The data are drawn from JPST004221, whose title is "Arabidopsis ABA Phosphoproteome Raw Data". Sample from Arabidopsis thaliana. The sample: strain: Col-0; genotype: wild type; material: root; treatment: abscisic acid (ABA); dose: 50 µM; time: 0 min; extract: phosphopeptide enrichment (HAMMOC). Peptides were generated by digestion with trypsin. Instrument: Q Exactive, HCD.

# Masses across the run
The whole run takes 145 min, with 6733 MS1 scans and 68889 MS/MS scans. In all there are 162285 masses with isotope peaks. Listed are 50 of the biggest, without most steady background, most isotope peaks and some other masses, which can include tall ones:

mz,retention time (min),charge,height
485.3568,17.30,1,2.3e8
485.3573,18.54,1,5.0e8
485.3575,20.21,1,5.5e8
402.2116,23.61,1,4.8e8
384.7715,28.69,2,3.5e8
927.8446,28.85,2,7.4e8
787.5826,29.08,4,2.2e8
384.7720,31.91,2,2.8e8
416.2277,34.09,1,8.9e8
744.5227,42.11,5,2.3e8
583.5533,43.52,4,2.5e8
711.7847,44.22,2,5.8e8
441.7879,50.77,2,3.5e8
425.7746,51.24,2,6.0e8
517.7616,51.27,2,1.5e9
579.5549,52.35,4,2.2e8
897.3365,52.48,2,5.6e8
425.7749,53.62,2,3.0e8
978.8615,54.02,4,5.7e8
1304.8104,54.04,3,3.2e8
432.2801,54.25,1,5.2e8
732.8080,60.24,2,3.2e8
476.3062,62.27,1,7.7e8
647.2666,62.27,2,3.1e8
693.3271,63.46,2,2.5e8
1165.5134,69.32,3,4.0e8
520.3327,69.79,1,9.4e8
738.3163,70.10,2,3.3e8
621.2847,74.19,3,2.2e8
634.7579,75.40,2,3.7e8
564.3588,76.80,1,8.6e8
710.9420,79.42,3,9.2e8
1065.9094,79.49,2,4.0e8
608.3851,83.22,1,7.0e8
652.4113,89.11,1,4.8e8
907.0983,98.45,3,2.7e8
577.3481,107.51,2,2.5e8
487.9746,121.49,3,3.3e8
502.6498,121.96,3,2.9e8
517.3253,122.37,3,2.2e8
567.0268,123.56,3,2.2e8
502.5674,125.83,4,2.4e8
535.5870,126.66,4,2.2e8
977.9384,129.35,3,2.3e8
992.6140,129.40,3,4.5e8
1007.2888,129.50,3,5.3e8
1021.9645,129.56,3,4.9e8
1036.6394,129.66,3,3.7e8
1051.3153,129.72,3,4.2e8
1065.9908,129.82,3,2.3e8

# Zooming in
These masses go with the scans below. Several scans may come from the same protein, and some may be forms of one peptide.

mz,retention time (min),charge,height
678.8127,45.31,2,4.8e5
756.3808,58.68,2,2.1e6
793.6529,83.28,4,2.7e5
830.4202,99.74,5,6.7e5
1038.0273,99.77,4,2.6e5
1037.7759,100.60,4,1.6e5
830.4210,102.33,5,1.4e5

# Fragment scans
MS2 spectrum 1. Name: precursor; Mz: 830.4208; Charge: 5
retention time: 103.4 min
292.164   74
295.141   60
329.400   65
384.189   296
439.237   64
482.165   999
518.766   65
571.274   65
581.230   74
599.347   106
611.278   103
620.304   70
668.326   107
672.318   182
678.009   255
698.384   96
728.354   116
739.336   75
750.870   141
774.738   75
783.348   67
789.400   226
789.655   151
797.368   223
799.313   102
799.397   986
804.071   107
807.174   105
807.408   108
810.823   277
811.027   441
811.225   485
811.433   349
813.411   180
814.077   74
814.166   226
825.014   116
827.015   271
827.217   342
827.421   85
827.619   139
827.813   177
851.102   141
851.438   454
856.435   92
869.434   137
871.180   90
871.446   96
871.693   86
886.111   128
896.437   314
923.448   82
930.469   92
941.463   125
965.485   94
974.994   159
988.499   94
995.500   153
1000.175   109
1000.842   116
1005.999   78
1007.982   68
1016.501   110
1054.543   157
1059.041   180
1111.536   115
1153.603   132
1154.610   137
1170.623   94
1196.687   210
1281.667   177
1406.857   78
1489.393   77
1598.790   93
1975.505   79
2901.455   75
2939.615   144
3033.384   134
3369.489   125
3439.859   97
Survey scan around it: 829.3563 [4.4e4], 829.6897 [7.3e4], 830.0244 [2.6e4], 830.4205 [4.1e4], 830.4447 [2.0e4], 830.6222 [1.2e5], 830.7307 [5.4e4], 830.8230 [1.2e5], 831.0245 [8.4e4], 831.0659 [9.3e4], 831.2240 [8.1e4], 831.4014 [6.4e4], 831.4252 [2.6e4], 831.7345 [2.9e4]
Best hit: KYGPDGTVVALS[+79.9663]PKPISSAPAPSHLPPPSSHVIDFSASEK
Certainty: 0.65
Other candidates: KYGPDGT[+79.9663]VVALSPKPISSAPAPSHLPPPSSHVIDFSASEK - 0.25
Positional isomers that this scan does not fully resolve.
Interpreted peaks for the leading candidate: 668.326 (y6); 783.348 (y7); 896.437 (y8); 995.500 (y9); 750.870 (y14 2+); 799.397 (y15 2+); 1016.501 (y19 2+); 678.009 (y19 3+); 292.164 (b2); 988.499 (b10); 974.994 (b19 2+); 1059.041 (b21 2+); 813.411 (b24 3+); 851.102 (b25 3+); 1007.982 (y19-NH3 2+); 1170.623 (b12-H3PO4); 698.384 (b14-H3PO4 2+); 930.469 (b18-H2O 2+); 810.823 (p-H3PO4 5+); 827.015 (p-NH3 5+); 811.027 (p-H3PO4 5+ iso1); 811.225 (p-H3PO4 5+ iso2); 827.217 (p-NH3 5+ iso1); 827.421 (p-NH3 5+ iso2); 827.619 (p-NH3 5+ iso3)

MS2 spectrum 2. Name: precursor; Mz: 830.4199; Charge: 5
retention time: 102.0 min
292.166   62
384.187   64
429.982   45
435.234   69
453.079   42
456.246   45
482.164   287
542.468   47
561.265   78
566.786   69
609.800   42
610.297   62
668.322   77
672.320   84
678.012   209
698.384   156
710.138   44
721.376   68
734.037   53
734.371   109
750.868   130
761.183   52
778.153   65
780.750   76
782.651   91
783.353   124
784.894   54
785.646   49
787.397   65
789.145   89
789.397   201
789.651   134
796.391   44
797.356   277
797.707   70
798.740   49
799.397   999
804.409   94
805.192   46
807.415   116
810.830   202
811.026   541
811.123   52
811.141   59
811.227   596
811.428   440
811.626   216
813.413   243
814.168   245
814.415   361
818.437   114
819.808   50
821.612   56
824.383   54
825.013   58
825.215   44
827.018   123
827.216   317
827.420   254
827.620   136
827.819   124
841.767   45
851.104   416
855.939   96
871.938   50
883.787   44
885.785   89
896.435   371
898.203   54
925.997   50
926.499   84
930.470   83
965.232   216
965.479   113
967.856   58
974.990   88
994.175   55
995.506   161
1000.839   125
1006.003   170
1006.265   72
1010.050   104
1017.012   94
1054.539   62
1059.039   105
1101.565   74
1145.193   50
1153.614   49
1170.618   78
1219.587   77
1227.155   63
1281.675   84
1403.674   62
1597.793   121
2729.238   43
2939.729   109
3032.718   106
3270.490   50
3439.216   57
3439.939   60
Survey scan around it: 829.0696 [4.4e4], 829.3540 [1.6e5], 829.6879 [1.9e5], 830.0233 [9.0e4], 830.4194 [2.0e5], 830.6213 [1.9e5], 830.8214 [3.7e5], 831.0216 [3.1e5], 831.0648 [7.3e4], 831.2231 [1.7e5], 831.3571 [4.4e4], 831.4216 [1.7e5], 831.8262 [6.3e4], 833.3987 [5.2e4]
Best hit: KYGPDGT[+79.9663]VVALSPKPISSAPAPSHLPPPSSHVIDFSASEK
Certainty: 0.65
Other candidates: KYGPDGTVVALS[+79.9663]PKPISSAPAPSHLPPPSSHVIDFSASEK - 0.25
Positional isomers that this scan does not fully resolve.
Interpreted peaks for the leading candidate: 668.322 (y6); 783.353 (y7); 896.435 (y8); 995.506 (y9); 566.786 (y10 2+); 1219.587 (y11); 610.297 (y11 2+); 1403.674 (y13); 750.868 (y14 2+); 1597.793 (y15); 799.397 (y15 2+); 855.939 (y16 2+); 678.012 (y19 3+); 734.037 (y21 3+); 885.785 (y26 3+); 292.166 (b2); 561.265 (b5); 974.990 (b19 2+); 1059.039 (b21 2+); 813.413 (b24 3+); 851.104 (b25 3+); 1170.618 (b12-H3PO4); 698.384 (b14-H3PO4 2+); 787.397 (b15-NH3 2+); 930.470 (b18-H2O 2+); 925.997 (b19-H3PO4 2+); 1010.050 (b21-H3PO4 2+); 1227.155 (b25-H3PO4 2+); 810.830 (p-H3PO4 5+); 827.018 (p-NH3 5+); 435.234 (int PSHL); 456.246 (int PISSA); 734.371 (y21 3+ iso1); 811.026 (p-H3PO4 5+ iso1); 811.227 (p-H3PO4 5+ iso2); 811.428 (p-H3PO4 5+ iso3); 827.216 (p-NH3 5+ iso1); 827.420 (p-NH3 5+ iso2); 827.620 (p-NH3 5+ iso3); 926.499 (b19-H3PO4 2+ iso1)

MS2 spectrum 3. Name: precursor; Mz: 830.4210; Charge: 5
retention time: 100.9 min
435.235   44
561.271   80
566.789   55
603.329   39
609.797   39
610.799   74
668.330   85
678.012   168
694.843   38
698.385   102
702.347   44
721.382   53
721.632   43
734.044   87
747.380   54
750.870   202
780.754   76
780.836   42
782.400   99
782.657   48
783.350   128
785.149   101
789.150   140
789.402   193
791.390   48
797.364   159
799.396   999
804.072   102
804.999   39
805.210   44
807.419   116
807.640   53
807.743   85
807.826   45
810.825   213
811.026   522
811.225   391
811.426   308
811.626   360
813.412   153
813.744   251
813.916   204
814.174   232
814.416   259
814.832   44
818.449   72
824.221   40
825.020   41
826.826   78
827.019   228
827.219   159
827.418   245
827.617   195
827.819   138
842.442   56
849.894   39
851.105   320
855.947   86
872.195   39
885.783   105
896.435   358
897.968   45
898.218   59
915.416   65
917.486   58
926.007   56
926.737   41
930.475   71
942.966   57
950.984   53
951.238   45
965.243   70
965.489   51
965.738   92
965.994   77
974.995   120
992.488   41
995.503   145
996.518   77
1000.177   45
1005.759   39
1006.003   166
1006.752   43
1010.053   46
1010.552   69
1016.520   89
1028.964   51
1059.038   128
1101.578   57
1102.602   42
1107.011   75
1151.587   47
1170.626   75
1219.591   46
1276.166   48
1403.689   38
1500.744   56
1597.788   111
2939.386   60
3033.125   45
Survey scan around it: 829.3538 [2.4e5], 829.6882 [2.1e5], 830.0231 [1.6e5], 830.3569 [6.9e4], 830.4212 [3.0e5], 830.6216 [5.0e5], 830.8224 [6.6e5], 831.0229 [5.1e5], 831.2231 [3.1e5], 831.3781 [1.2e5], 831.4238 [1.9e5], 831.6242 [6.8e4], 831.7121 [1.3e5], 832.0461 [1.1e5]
Best hit: KYGPDGTVVALS[+79.9663]PKPISSAPAPSHLPPPSSHVIDFSASEK
Certainty: 0.80
Other candidates: KYGPDGT[+79.9663]VVALSPKPISSAPAPSHLPPPSSHVIDFSASEK - 0.10
Positional isomers that this scan does not fully resolve.
Interpreted peaks for the leading candidate: 668.330 (y6); 783.350 (y7); 896.435 (y8); 995.503 (y9); 566.789 (y10 2+); 1219.591 (y11); 1403.689 (y13); 702.347 (y13 2+); 1500.744 (y14); 750.870 (y14 2+); 1597.788 (y15); 799.396 (y15 2+); 855.947 (y16 2+); 1016.520 (y19 2+); 678.012 (y19 3+); 734.044 (y21 3+); 885.783 (y26 3+); 561.271 (b5); 917.486 (b9); 1101.578 (b11); 747.380 (b14 2+); 974.995 (b19 2+); 1059.038 (b21 2+); 813.412 (b24 3+); 1276.166 (b25 2+); 851.105 (b25 3+); 1170.626 (b12-H3PO4); 698.385 (b14-H3PO4 2+); 930.475 (b18-H2O 2+); 926.007 (b19-H3PO4 2+); 965.994 (b19-H2O 2+); 1010.053 (b21-H3PO4 2+); 810.825 (p-H3PO4 5+); 826.826 (p-H2O 5+); 827.019 (p-NH3 5+); 435.235 (int PSHL); 603.329 (int PAPSHL); 811.026 (p-H3PO4 5+ iso1); 811.225 (p-H3PO4 5+ iso2); 811.426 (p-H3PO4 5+ iso3); 813.744 (b24 3+ iso1); 827.219 (p-NH3 5+ iso1); 827.418 (p-NH3 5+ iso2); 827.617 (p-NH3 5+ iso3); 1010.552 (b21-H3PO4 2+ iso1)

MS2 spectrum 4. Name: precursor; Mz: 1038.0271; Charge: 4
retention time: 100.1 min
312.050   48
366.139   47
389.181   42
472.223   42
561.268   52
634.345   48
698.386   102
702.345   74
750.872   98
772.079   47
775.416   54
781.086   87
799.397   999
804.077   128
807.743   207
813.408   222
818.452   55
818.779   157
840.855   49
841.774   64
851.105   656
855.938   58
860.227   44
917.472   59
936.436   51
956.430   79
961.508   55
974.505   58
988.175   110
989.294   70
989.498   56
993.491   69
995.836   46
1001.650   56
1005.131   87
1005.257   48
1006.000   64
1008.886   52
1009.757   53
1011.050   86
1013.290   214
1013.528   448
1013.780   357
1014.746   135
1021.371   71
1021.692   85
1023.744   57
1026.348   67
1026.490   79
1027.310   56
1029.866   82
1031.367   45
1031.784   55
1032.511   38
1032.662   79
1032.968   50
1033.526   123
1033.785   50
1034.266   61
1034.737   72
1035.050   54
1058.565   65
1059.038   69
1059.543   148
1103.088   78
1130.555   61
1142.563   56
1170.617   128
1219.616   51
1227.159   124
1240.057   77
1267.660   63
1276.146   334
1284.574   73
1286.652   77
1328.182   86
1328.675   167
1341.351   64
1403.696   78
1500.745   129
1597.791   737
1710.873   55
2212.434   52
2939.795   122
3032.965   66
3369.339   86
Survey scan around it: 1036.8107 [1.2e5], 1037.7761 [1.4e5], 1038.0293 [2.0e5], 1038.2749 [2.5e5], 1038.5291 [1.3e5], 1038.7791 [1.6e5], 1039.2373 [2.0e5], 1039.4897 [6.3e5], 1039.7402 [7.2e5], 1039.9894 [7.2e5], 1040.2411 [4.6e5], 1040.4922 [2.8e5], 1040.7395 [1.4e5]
Best hit: KYGPDGTVVALS[+79.9663]PKPISSAPAPSHLPPPSSHVIDFSASEK with an M+1 precursor
Certainty: 0.80
Other candidates: KYGPDGT[+79.9663]VVALSPKPISSAPAPSHLPPPSSHVIDFSASEK with an M+1 precursor - 0.10
Positional isomers that this scan does not fully resolve.
Interpreted peaks for the leading candidate: 1403.696 (y13); 702.345 (y13 2+); 1500.745 (y14); 750.872 (y14 2+); 1597.791 (y15); 799.397 (y15 2+); 1710.873 (y16); 855.938 (y16 2+); 1328.182 (y26 2+); 561.268 (b5); 917.472 (b9); 1059.038 (b21 2+); 813.408 (b24 3+); 1276.146 (b25 2+); 851.105 (b25 3+); 1170.617 (b12-H3PO4); 1267.660 (b13-H3PO4); 634.345 (b13-H3PO4 2+); 698.386 (b14-H3PO4 2+); 1058.565 (b22-H3PO4 2+); 1142.563 (b23-NH3 2+); 1227.159 (b25-H3PO4 2+); 1013.290 (p-H3PO4 4+); 1033.526 (p-NH3 4+); 1033.785 (p-NH3 4+ iso1); 1059.543 (b21 2+ iso1); 1328.675 (y26 2+ iso1)

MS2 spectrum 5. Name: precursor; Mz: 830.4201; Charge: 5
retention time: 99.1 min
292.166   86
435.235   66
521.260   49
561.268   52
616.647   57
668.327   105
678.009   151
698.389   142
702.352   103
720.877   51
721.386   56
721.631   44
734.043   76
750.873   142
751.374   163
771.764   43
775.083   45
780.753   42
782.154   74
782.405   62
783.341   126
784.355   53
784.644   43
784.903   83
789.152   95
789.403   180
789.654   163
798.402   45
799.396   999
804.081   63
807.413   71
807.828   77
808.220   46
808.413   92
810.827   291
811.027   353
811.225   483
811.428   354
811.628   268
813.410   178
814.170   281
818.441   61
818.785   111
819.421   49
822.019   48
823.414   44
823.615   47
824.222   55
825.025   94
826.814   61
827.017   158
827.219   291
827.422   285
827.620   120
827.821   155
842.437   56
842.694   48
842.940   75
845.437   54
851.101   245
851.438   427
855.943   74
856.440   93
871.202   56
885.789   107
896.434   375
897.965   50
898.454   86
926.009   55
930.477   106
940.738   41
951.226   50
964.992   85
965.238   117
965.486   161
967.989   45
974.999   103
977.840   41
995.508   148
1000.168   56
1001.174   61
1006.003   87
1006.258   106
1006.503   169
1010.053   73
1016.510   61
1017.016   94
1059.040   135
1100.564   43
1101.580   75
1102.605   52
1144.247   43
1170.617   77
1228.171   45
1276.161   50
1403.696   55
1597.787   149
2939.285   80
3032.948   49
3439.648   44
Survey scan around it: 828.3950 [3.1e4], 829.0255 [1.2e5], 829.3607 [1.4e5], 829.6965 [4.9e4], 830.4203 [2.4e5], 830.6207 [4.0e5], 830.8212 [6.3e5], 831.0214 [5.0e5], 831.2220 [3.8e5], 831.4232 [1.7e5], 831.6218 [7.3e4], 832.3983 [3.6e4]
Best hit: KYGPDGTVVALS[+79.9663]PKPISSAPAPSHLPPPSSHVIDFSASEK
Certainty: 0.50
Other candidates: KYGPDGT[+79.9663]VVALSPKPISSAPAPSHLPPPSSHVIDFSASEK - 0.35
Positional isomers that this scan does not fully resolve.
Interpreted peaks for the leading candidate: 521.260 (y5); 668.327 (y6); 783.341 (y7); 896.434 (y8); 995.508 (y9); 1403.696 (y13); 702.352 (y13 2+); 750.873 (y14 2+); 1597.787 (y15); 799.396 (y15 2+); 855.943 (y16 2+); 616.647 (y17 3+); 967.989 (y18 2+); 1016.510 (y19 2+); 678.009 (y19 3+); 1100.564 (y21 2+); 734.043 (y21 3+); 885.789 (y26 3+); 292.166 (b2); 561.268 (b5); 1101.580 (b11); 974.999 (b19 2+); 1059.040 (b21 2+); 813.410 (b24 3+); 1276.161 (b25 2+); 851.101 (b25 3+); 1170.617 (b12-H3PO4); 698.389 (b14-H3PO4 2+); 930.477 (b18-H2O 2+); 926.009 (b19-H3PO4 2+); 1010.053 (b21-H3PO4 2+); 810.827 (p-H3PO4 5+); 826.814 (p-H2O 5+); 827.017 (p-NH3 5+); 435.235 (int PSHL); 751.374 (y14 2+ iso1); 811.027 (p-H3PO4 5+ iso1); 811.225 (p-H3PO4 5+ iso2); 811.428 (p-H3PO4 5+ iso3); 827.219 (p-NH3 5+ iso1); 827.422 (p-NH3 5+ iso2); 827.620 (p-NH3 5+ iso3); 851.438 (b25 3+ iso1); 856.440 (y16 2+ iso1); 1017.016 (y19 2+ iso1)

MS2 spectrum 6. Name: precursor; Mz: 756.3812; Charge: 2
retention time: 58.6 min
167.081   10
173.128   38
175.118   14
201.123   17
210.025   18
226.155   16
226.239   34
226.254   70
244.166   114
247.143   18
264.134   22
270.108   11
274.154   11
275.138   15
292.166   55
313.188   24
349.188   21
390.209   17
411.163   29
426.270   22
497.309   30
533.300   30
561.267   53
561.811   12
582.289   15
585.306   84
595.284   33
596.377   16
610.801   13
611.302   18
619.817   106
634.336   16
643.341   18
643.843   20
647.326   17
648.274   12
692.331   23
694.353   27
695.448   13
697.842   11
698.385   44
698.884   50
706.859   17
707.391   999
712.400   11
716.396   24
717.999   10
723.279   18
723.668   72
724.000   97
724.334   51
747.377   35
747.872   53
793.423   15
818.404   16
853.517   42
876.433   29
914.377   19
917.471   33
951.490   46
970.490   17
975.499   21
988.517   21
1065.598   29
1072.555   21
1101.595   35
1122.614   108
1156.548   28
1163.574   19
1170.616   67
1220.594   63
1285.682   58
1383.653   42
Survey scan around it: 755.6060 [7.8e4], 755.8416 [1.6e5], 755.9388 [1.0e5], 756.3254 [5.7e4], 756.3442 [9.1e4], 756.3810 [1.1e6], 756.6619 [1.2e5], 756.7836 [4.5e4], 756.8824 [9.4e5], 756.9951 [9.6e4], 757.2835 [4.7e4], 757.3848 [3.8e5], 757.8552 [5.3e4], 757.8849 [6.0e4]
Best hit: KYGPDGTVVALS[+79.9663]PK
Certainty: 0.99
Interpreted peaks: 244.166 (y2); 411.163 (y3); 595.284 (y5); 694.353 (y6); 793.423 (y7); 951.490 (y9); 1163.574 (y11); 582.289 (y11 2+); 1220.594 (y12); 610.801 (y12 2+); 1383.653 (y13); 692.331 (y13 2+); 292.166 (b2); 349.188 (b3); 561.267 (b5); 818.404 (b8); 917.471 (b9); 988.517 (b10); 1101.595 (b11); 226.155 (y2-H2O); 313.188 (y3-H3PO4); 426.270 (y4-H3PO4); 497.309 (y5-H3PO4); 596.377 (y6-H3PO4); 695.448 (y7-H3PO4); 853.517 (y9-H3PO4); 1065.598 (y11-H3PO4); 533.300 (y11-H3PO4 2+); 1122.614 (y12-H3PO4); 561.811 (y12-H3PO4 2+); 1285.682 (y13-H3PO4); 643.341 (y13-H3PO4 2+); 274.154 (b2-H2O); 275.138 (b2-NH3); 1170.616 (b12-H3PO4); 634.336 (b13-H3PO4 2+); 707.391 (p-H3PO4 2+); 747.377 (p-H2O 2+); 747.872 (p-NH3 2+); 173.128 (int TV-CO); 201.123 (int TV); 270.108 (int GPD); 611.302 (y12 2+ iso1); 643.843 (y13-H3PO4 2+ iso1)

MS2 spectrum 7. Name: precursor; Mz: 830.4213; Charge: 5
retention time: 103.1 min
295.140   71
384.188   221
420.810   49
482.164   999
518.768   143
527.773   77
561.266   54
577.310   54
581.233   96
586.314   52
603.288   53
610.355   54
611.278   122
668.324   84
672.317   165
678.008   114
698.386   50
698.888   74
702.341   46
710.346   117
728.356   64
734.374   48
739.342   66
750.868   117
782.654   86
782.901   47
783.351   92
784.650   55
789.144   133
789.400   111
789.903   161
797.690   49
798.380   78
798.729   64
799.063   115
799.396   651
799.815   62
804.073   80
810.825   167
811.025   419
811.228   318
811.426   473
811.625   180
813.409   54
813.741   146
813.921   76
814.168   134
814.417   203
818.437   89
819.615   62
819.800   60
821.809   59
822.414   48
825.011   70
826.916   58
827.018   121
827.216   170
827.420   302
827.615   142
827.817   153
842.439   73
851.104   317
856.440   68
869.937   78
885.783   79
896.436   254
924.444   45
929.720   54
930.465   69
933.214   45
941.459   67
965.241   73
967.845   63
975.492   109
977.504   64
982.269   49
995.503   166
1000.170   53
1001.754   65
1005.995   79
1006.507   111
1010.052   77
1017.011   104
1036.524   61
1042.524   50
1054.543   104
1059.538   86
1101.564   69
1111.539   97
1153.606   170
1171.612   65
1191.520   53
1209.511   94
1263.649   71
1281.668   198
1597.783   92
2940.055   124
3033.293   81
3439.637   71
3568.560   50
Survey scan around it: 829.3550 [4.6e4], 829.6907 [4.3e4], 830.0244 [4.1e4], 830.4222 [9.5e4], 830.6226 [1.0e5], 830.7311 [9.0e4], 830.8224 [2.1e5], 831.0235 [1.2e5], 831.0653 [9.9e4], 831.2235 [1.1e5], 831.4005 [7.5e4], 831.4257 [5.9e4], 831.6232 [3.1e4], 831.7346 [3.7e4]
Best hit: KYGPDGT[+79.9663]VVALSPKPISSAPAPSHLPPPSSHVIDFSASEK
Certainty: 0.45
Other candidates: KYGPDGTVVALS[+79.9663]PKPISSAPAPSHLPPPSSHVIDFSASEK - 0.40
Positional isomers that this scan does not fully resolve.
Interpreted peaks for the leading candidate: 668.324 (y6); 783.351 (y7); 896.436 (y8); 995.503 (y9); 702.341 (y13 2+); 750.868 (y14 2+); 1597.783 (y15); 799.396 (y15 2+); 678.008 (y19 3+); 885.783 (y26 3+); 561.266 (b5); 813.409 (b24 3+); 851.104 (b25 3+); 698.386 (b14-H3PO4 2+); 930.465 (b18-H2O 2+); 1010.052 (b21-H3PO4 2+); 810.825 (p-H3PO4 5+); 827.018 (p-NH3 5+); 603.288 (int PPPSSH); 610.355 (int PKPISS); 698.888 (b14-H3PO4 2+ iso1); 811.025 (p-H3PO4 5+ iso1); 811.228 (p-H3PO4 5+ iso2); 811.426 (p-H3PO4 5+ iso3); 813.741 (b24 3+ iso1); 827.216 (p-NH3 5+ iso1); 827.420 (p-NH3 5+ iso2); 827.615 (p-NH3 5+ iso3)

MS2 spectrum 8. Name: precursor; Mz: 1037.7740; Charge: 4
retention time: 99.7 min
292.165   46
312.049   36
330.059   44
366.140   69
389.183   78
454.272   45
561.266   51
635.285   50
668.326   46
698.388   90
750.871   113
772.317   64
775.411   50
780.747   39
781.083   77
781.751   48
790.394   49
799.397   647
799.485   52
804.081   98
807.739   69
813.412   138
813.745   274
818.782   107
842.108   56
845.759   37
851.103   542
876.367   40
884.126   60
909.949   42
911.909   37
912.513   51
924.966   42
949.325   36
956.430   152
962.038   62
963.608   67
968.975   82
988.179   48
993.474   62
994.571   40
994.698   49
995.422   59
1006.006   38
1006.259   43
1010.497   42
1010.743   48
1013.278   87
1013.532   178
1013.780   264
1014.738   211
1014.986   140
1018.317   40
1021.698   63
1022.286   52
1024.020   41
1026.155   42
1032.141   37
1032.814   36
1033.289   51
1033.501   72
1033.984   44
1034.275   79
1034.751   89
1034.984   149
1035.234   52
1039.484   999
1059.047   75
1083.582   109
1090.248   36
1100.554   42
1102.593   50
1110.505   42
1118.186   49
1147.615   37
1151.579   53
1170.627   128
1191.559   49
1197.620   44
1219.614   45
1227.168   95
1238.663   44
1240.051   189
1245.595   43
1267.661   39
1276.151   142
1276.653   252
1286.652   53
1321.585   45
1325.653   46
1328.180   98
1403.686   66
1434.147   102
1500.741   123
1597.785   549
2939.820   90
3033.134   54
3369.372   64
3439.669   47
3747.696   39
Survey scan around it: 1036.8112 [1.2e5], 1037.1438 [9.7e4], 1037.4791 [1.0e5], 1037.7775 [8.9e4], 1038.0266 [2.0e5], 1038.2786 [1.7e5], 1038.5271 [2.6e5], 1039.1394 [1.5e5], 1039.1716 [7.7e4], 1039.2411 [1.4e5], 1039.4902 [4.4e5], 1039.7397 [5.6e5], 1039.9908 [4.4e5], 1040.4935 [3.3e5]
Best hit: KYGPDGT[+79.9663]VVALSPKPISSAPAPSHLPPPSSHVIDFSASEK
Certainty: 0.65
Other candidates: KYGPDGTVVALS[+79.9663]PKPISSAPAPSHLPPPSSHVIDFSASEK - 0.25
Positional isomers that this scan does not fully resolve.
Interpreted peaks for the leading candidate: 668.326 (y6); 1219.614 (y11); 1403.686 (y13); 1500.741 (y14); 750.871 (y14 2+); 1597.785 (y15); 799.397 (y15 2+); 1100.554 (y21 2+); 1328.180 (y26 2+); 292.165 (b2); 561.266 (b5); 1059.047 (b21 2+); 813.412 (b24 3+); 1276.151 (b25 2+); 851.103 (b25 3+); 790.394 (y15-H2O 2+); 1083.582 (b11-H3PO4); 1170.627 (b12-H3PO4); 1267.661 (b13-H3PO4); 698.388 (b14-H3PO4 2+); 1227.168 (b25-H3PO4 2+); 1013.278 (p-H3PO4 4+); 1033.289 (p-H2O 4+); 813.745 (b24 3+ iso1); 1013.532 (p-H3PO4 4+ iso1); 1013.780 (p-H3PO4 4+ iso2); 1276.653 (b25 2+ iso1)

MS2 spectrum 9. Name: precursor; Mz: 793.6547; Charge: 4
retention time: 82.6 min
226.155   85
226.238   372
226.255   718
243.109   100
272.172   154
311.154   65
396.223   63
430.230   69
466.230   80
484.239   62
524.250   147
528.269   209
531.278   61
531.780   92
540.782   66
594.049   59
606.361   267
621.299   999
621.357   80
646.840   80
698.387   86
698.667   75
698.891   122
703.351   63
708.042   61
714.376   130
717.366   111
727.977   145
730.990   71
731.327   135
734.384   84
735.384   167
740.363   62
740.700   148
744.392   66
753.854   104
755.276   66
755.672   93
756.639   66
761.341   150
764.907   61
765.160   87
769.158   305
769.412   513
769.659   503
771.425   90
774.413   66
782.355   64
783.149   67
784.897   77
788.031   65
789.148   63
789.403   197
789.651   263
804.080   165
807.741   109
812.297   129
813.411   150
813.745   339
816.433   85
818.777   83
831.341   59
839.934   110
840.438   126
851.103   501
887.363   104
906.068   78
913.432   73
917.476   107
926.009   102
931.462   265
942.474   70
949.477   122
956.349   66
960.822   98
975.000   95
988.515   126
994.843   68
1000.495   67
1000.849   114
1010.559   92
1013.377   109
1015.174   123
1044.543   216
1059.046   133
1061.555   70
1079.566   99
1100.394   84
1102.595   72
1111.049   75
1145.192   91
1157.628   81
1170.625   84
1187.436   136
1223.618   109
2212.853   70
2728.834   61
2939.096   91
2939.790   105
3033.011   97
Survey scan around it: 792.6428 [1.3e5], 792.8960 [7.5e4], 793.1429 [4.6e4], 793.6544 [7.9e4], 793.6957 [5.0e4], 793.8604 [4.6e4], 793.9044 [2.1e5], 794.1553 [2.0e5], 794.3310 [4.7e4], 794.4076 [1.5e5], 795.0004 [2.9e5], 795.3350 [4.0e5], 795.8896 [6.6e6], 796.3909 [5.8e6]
Best hit: KYGPDGTVVALS[+79.9663]PKPISSAPAPSHLPPPSSH
Certainty: 0.90
Interpreted peaks: 243.109 (y2); 524.250 (y5); 621.299 (y6); 311.154 (y6 2+); 734.384 (y7); 528.269 (y10 2+); 1223.618 (y12); 839.934 (y17 2+); 960.822 (y29 3+); 1015.174 (y30 3+); 917.476 (b9); 988.515 (b10); 975.000 (b19 2+); 1059.046 (b21 2+); 813.411 (b24 3+); 851.103 (b25 3+); 1170.625 (b12-H3PO4); 698.387 (b14-H3PO4 2+); 926.009 (b19-H3PO4 2+); 769.158 (p-H3PO4 4+); 789.148 (p-H2O 4+); 789.403 (p-NH3 4+); 466.230 (int PPPSS); 698.891 (b14-H3PO4 2+ iso1); 769.412 (p-H3PO4 4+ iso1); 769.659 (p-H3PO4 4+ iso2); 789.651 (p-NH3 4+ iso1); 813.745 (b24 3+ iso1); 840.438 (y17 2+ iso1)

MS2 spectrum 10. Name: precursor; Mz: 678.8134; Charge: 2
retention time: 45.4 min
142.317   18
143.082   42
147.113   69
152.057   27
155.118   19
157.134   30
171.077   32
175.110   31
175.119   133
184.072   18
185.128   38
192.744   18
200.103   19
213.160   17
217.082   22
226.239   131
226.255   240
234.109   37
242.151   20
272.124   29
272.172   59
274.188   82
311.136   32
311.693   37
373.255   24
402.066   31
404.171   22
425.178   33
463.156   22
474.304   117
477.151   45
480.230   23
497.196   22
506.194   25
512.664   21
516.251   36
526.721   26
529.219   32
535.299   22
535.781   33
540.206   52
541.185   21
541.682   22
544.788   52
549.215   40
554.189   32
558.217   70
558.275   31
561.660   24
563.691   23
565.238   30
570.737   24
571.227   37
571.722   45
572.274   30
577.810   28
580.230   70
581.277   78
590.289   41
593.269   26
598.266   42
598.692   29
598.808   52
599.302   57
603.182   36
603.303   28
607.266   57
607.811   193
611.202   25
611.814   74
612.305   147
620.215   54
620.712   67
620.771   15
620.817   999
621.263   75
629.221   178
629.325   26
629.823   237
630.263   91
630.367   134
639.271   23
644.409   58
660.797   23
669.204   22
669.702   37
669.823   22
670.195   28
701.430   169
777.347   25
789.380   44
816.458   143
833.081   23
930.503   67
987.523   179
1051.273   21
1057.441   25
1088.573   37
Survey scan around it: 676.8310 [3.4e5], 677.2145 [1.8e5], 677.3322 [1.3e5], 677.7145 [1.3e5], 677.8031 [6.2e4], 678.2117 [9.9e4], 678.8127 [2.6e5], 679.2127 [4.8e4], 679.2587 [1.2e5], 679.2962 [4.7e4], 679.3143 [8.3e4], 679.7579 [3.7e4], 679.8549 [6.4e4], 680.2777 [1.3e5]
Best hit: S[+79.9663]TTGNDGGITVVR
Certainty: 0.70
Other candidates: ST[+79.9663]TGNDGGITVVR - 0.25
Positional isomers that this scan does not fully resolve.
Interpreted peaks for the leading candidate: 175.119 (y1); 274.188 (y2); 373.255 (y3); 474.304 (y4); 644.409 (y6); 701.430 (y7); 816.458 (y8); 930.503 (y9); 987.523 (y10); 1088.573 (y11); 544.788 (y11 2+); 535.781 (y11-H2O 2+); 171.077 (b2-H3PO4); 272.124 (b3-H3PO4); 558.217 (b6-H3PO4); 629.823 (p-H3PO4 2+)

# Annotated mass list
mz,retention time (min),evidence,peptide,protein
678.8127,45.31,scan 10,S[+79.9663]TTGNDGGITVVR (site uncertain),AHL1
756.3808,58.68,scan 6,KYGPDGTVVALS[+79.9663]PK,AHL1
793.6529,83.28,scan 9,KYGPDGTVVALS[+79.9663]PKPISSAPAPSHLPPPSSH,AHL1
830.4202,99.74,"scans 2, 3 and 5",KYGPDGTVVALS[+79.9663]PKPISSAPAPSHLPPPSSHVIDFSASEK (site uncertain),AHL1
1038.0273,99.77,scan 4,KYGPDGTVVALS[+79.9663]PKPISSAPAPSHLPPPSSHVIDFSASEK with an M+1 precursor (site uncertain),AHL1
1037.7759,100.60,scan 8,KYGPDGT[+79.9663]VVALSPKPISSAPAPSHLPPPSSHVIDFSASEK (site uncertain),AHL1
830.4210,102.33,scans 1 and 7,KYGPDGTVVALS[+79.9663]PKPISSAPAPSHLPPPSSHVIDFSASEK (site uncertain),AHL1

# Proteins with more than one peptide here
- Scans 1, 2, 3, 4, 5, 6, 7, 8, 9 and 10: 4 peptides of AT-hook motif nuclear-localized protein 1 (AHL1, Q8VYJ2). These scans cover residues 14-26 and 97-136 of its 356 residues.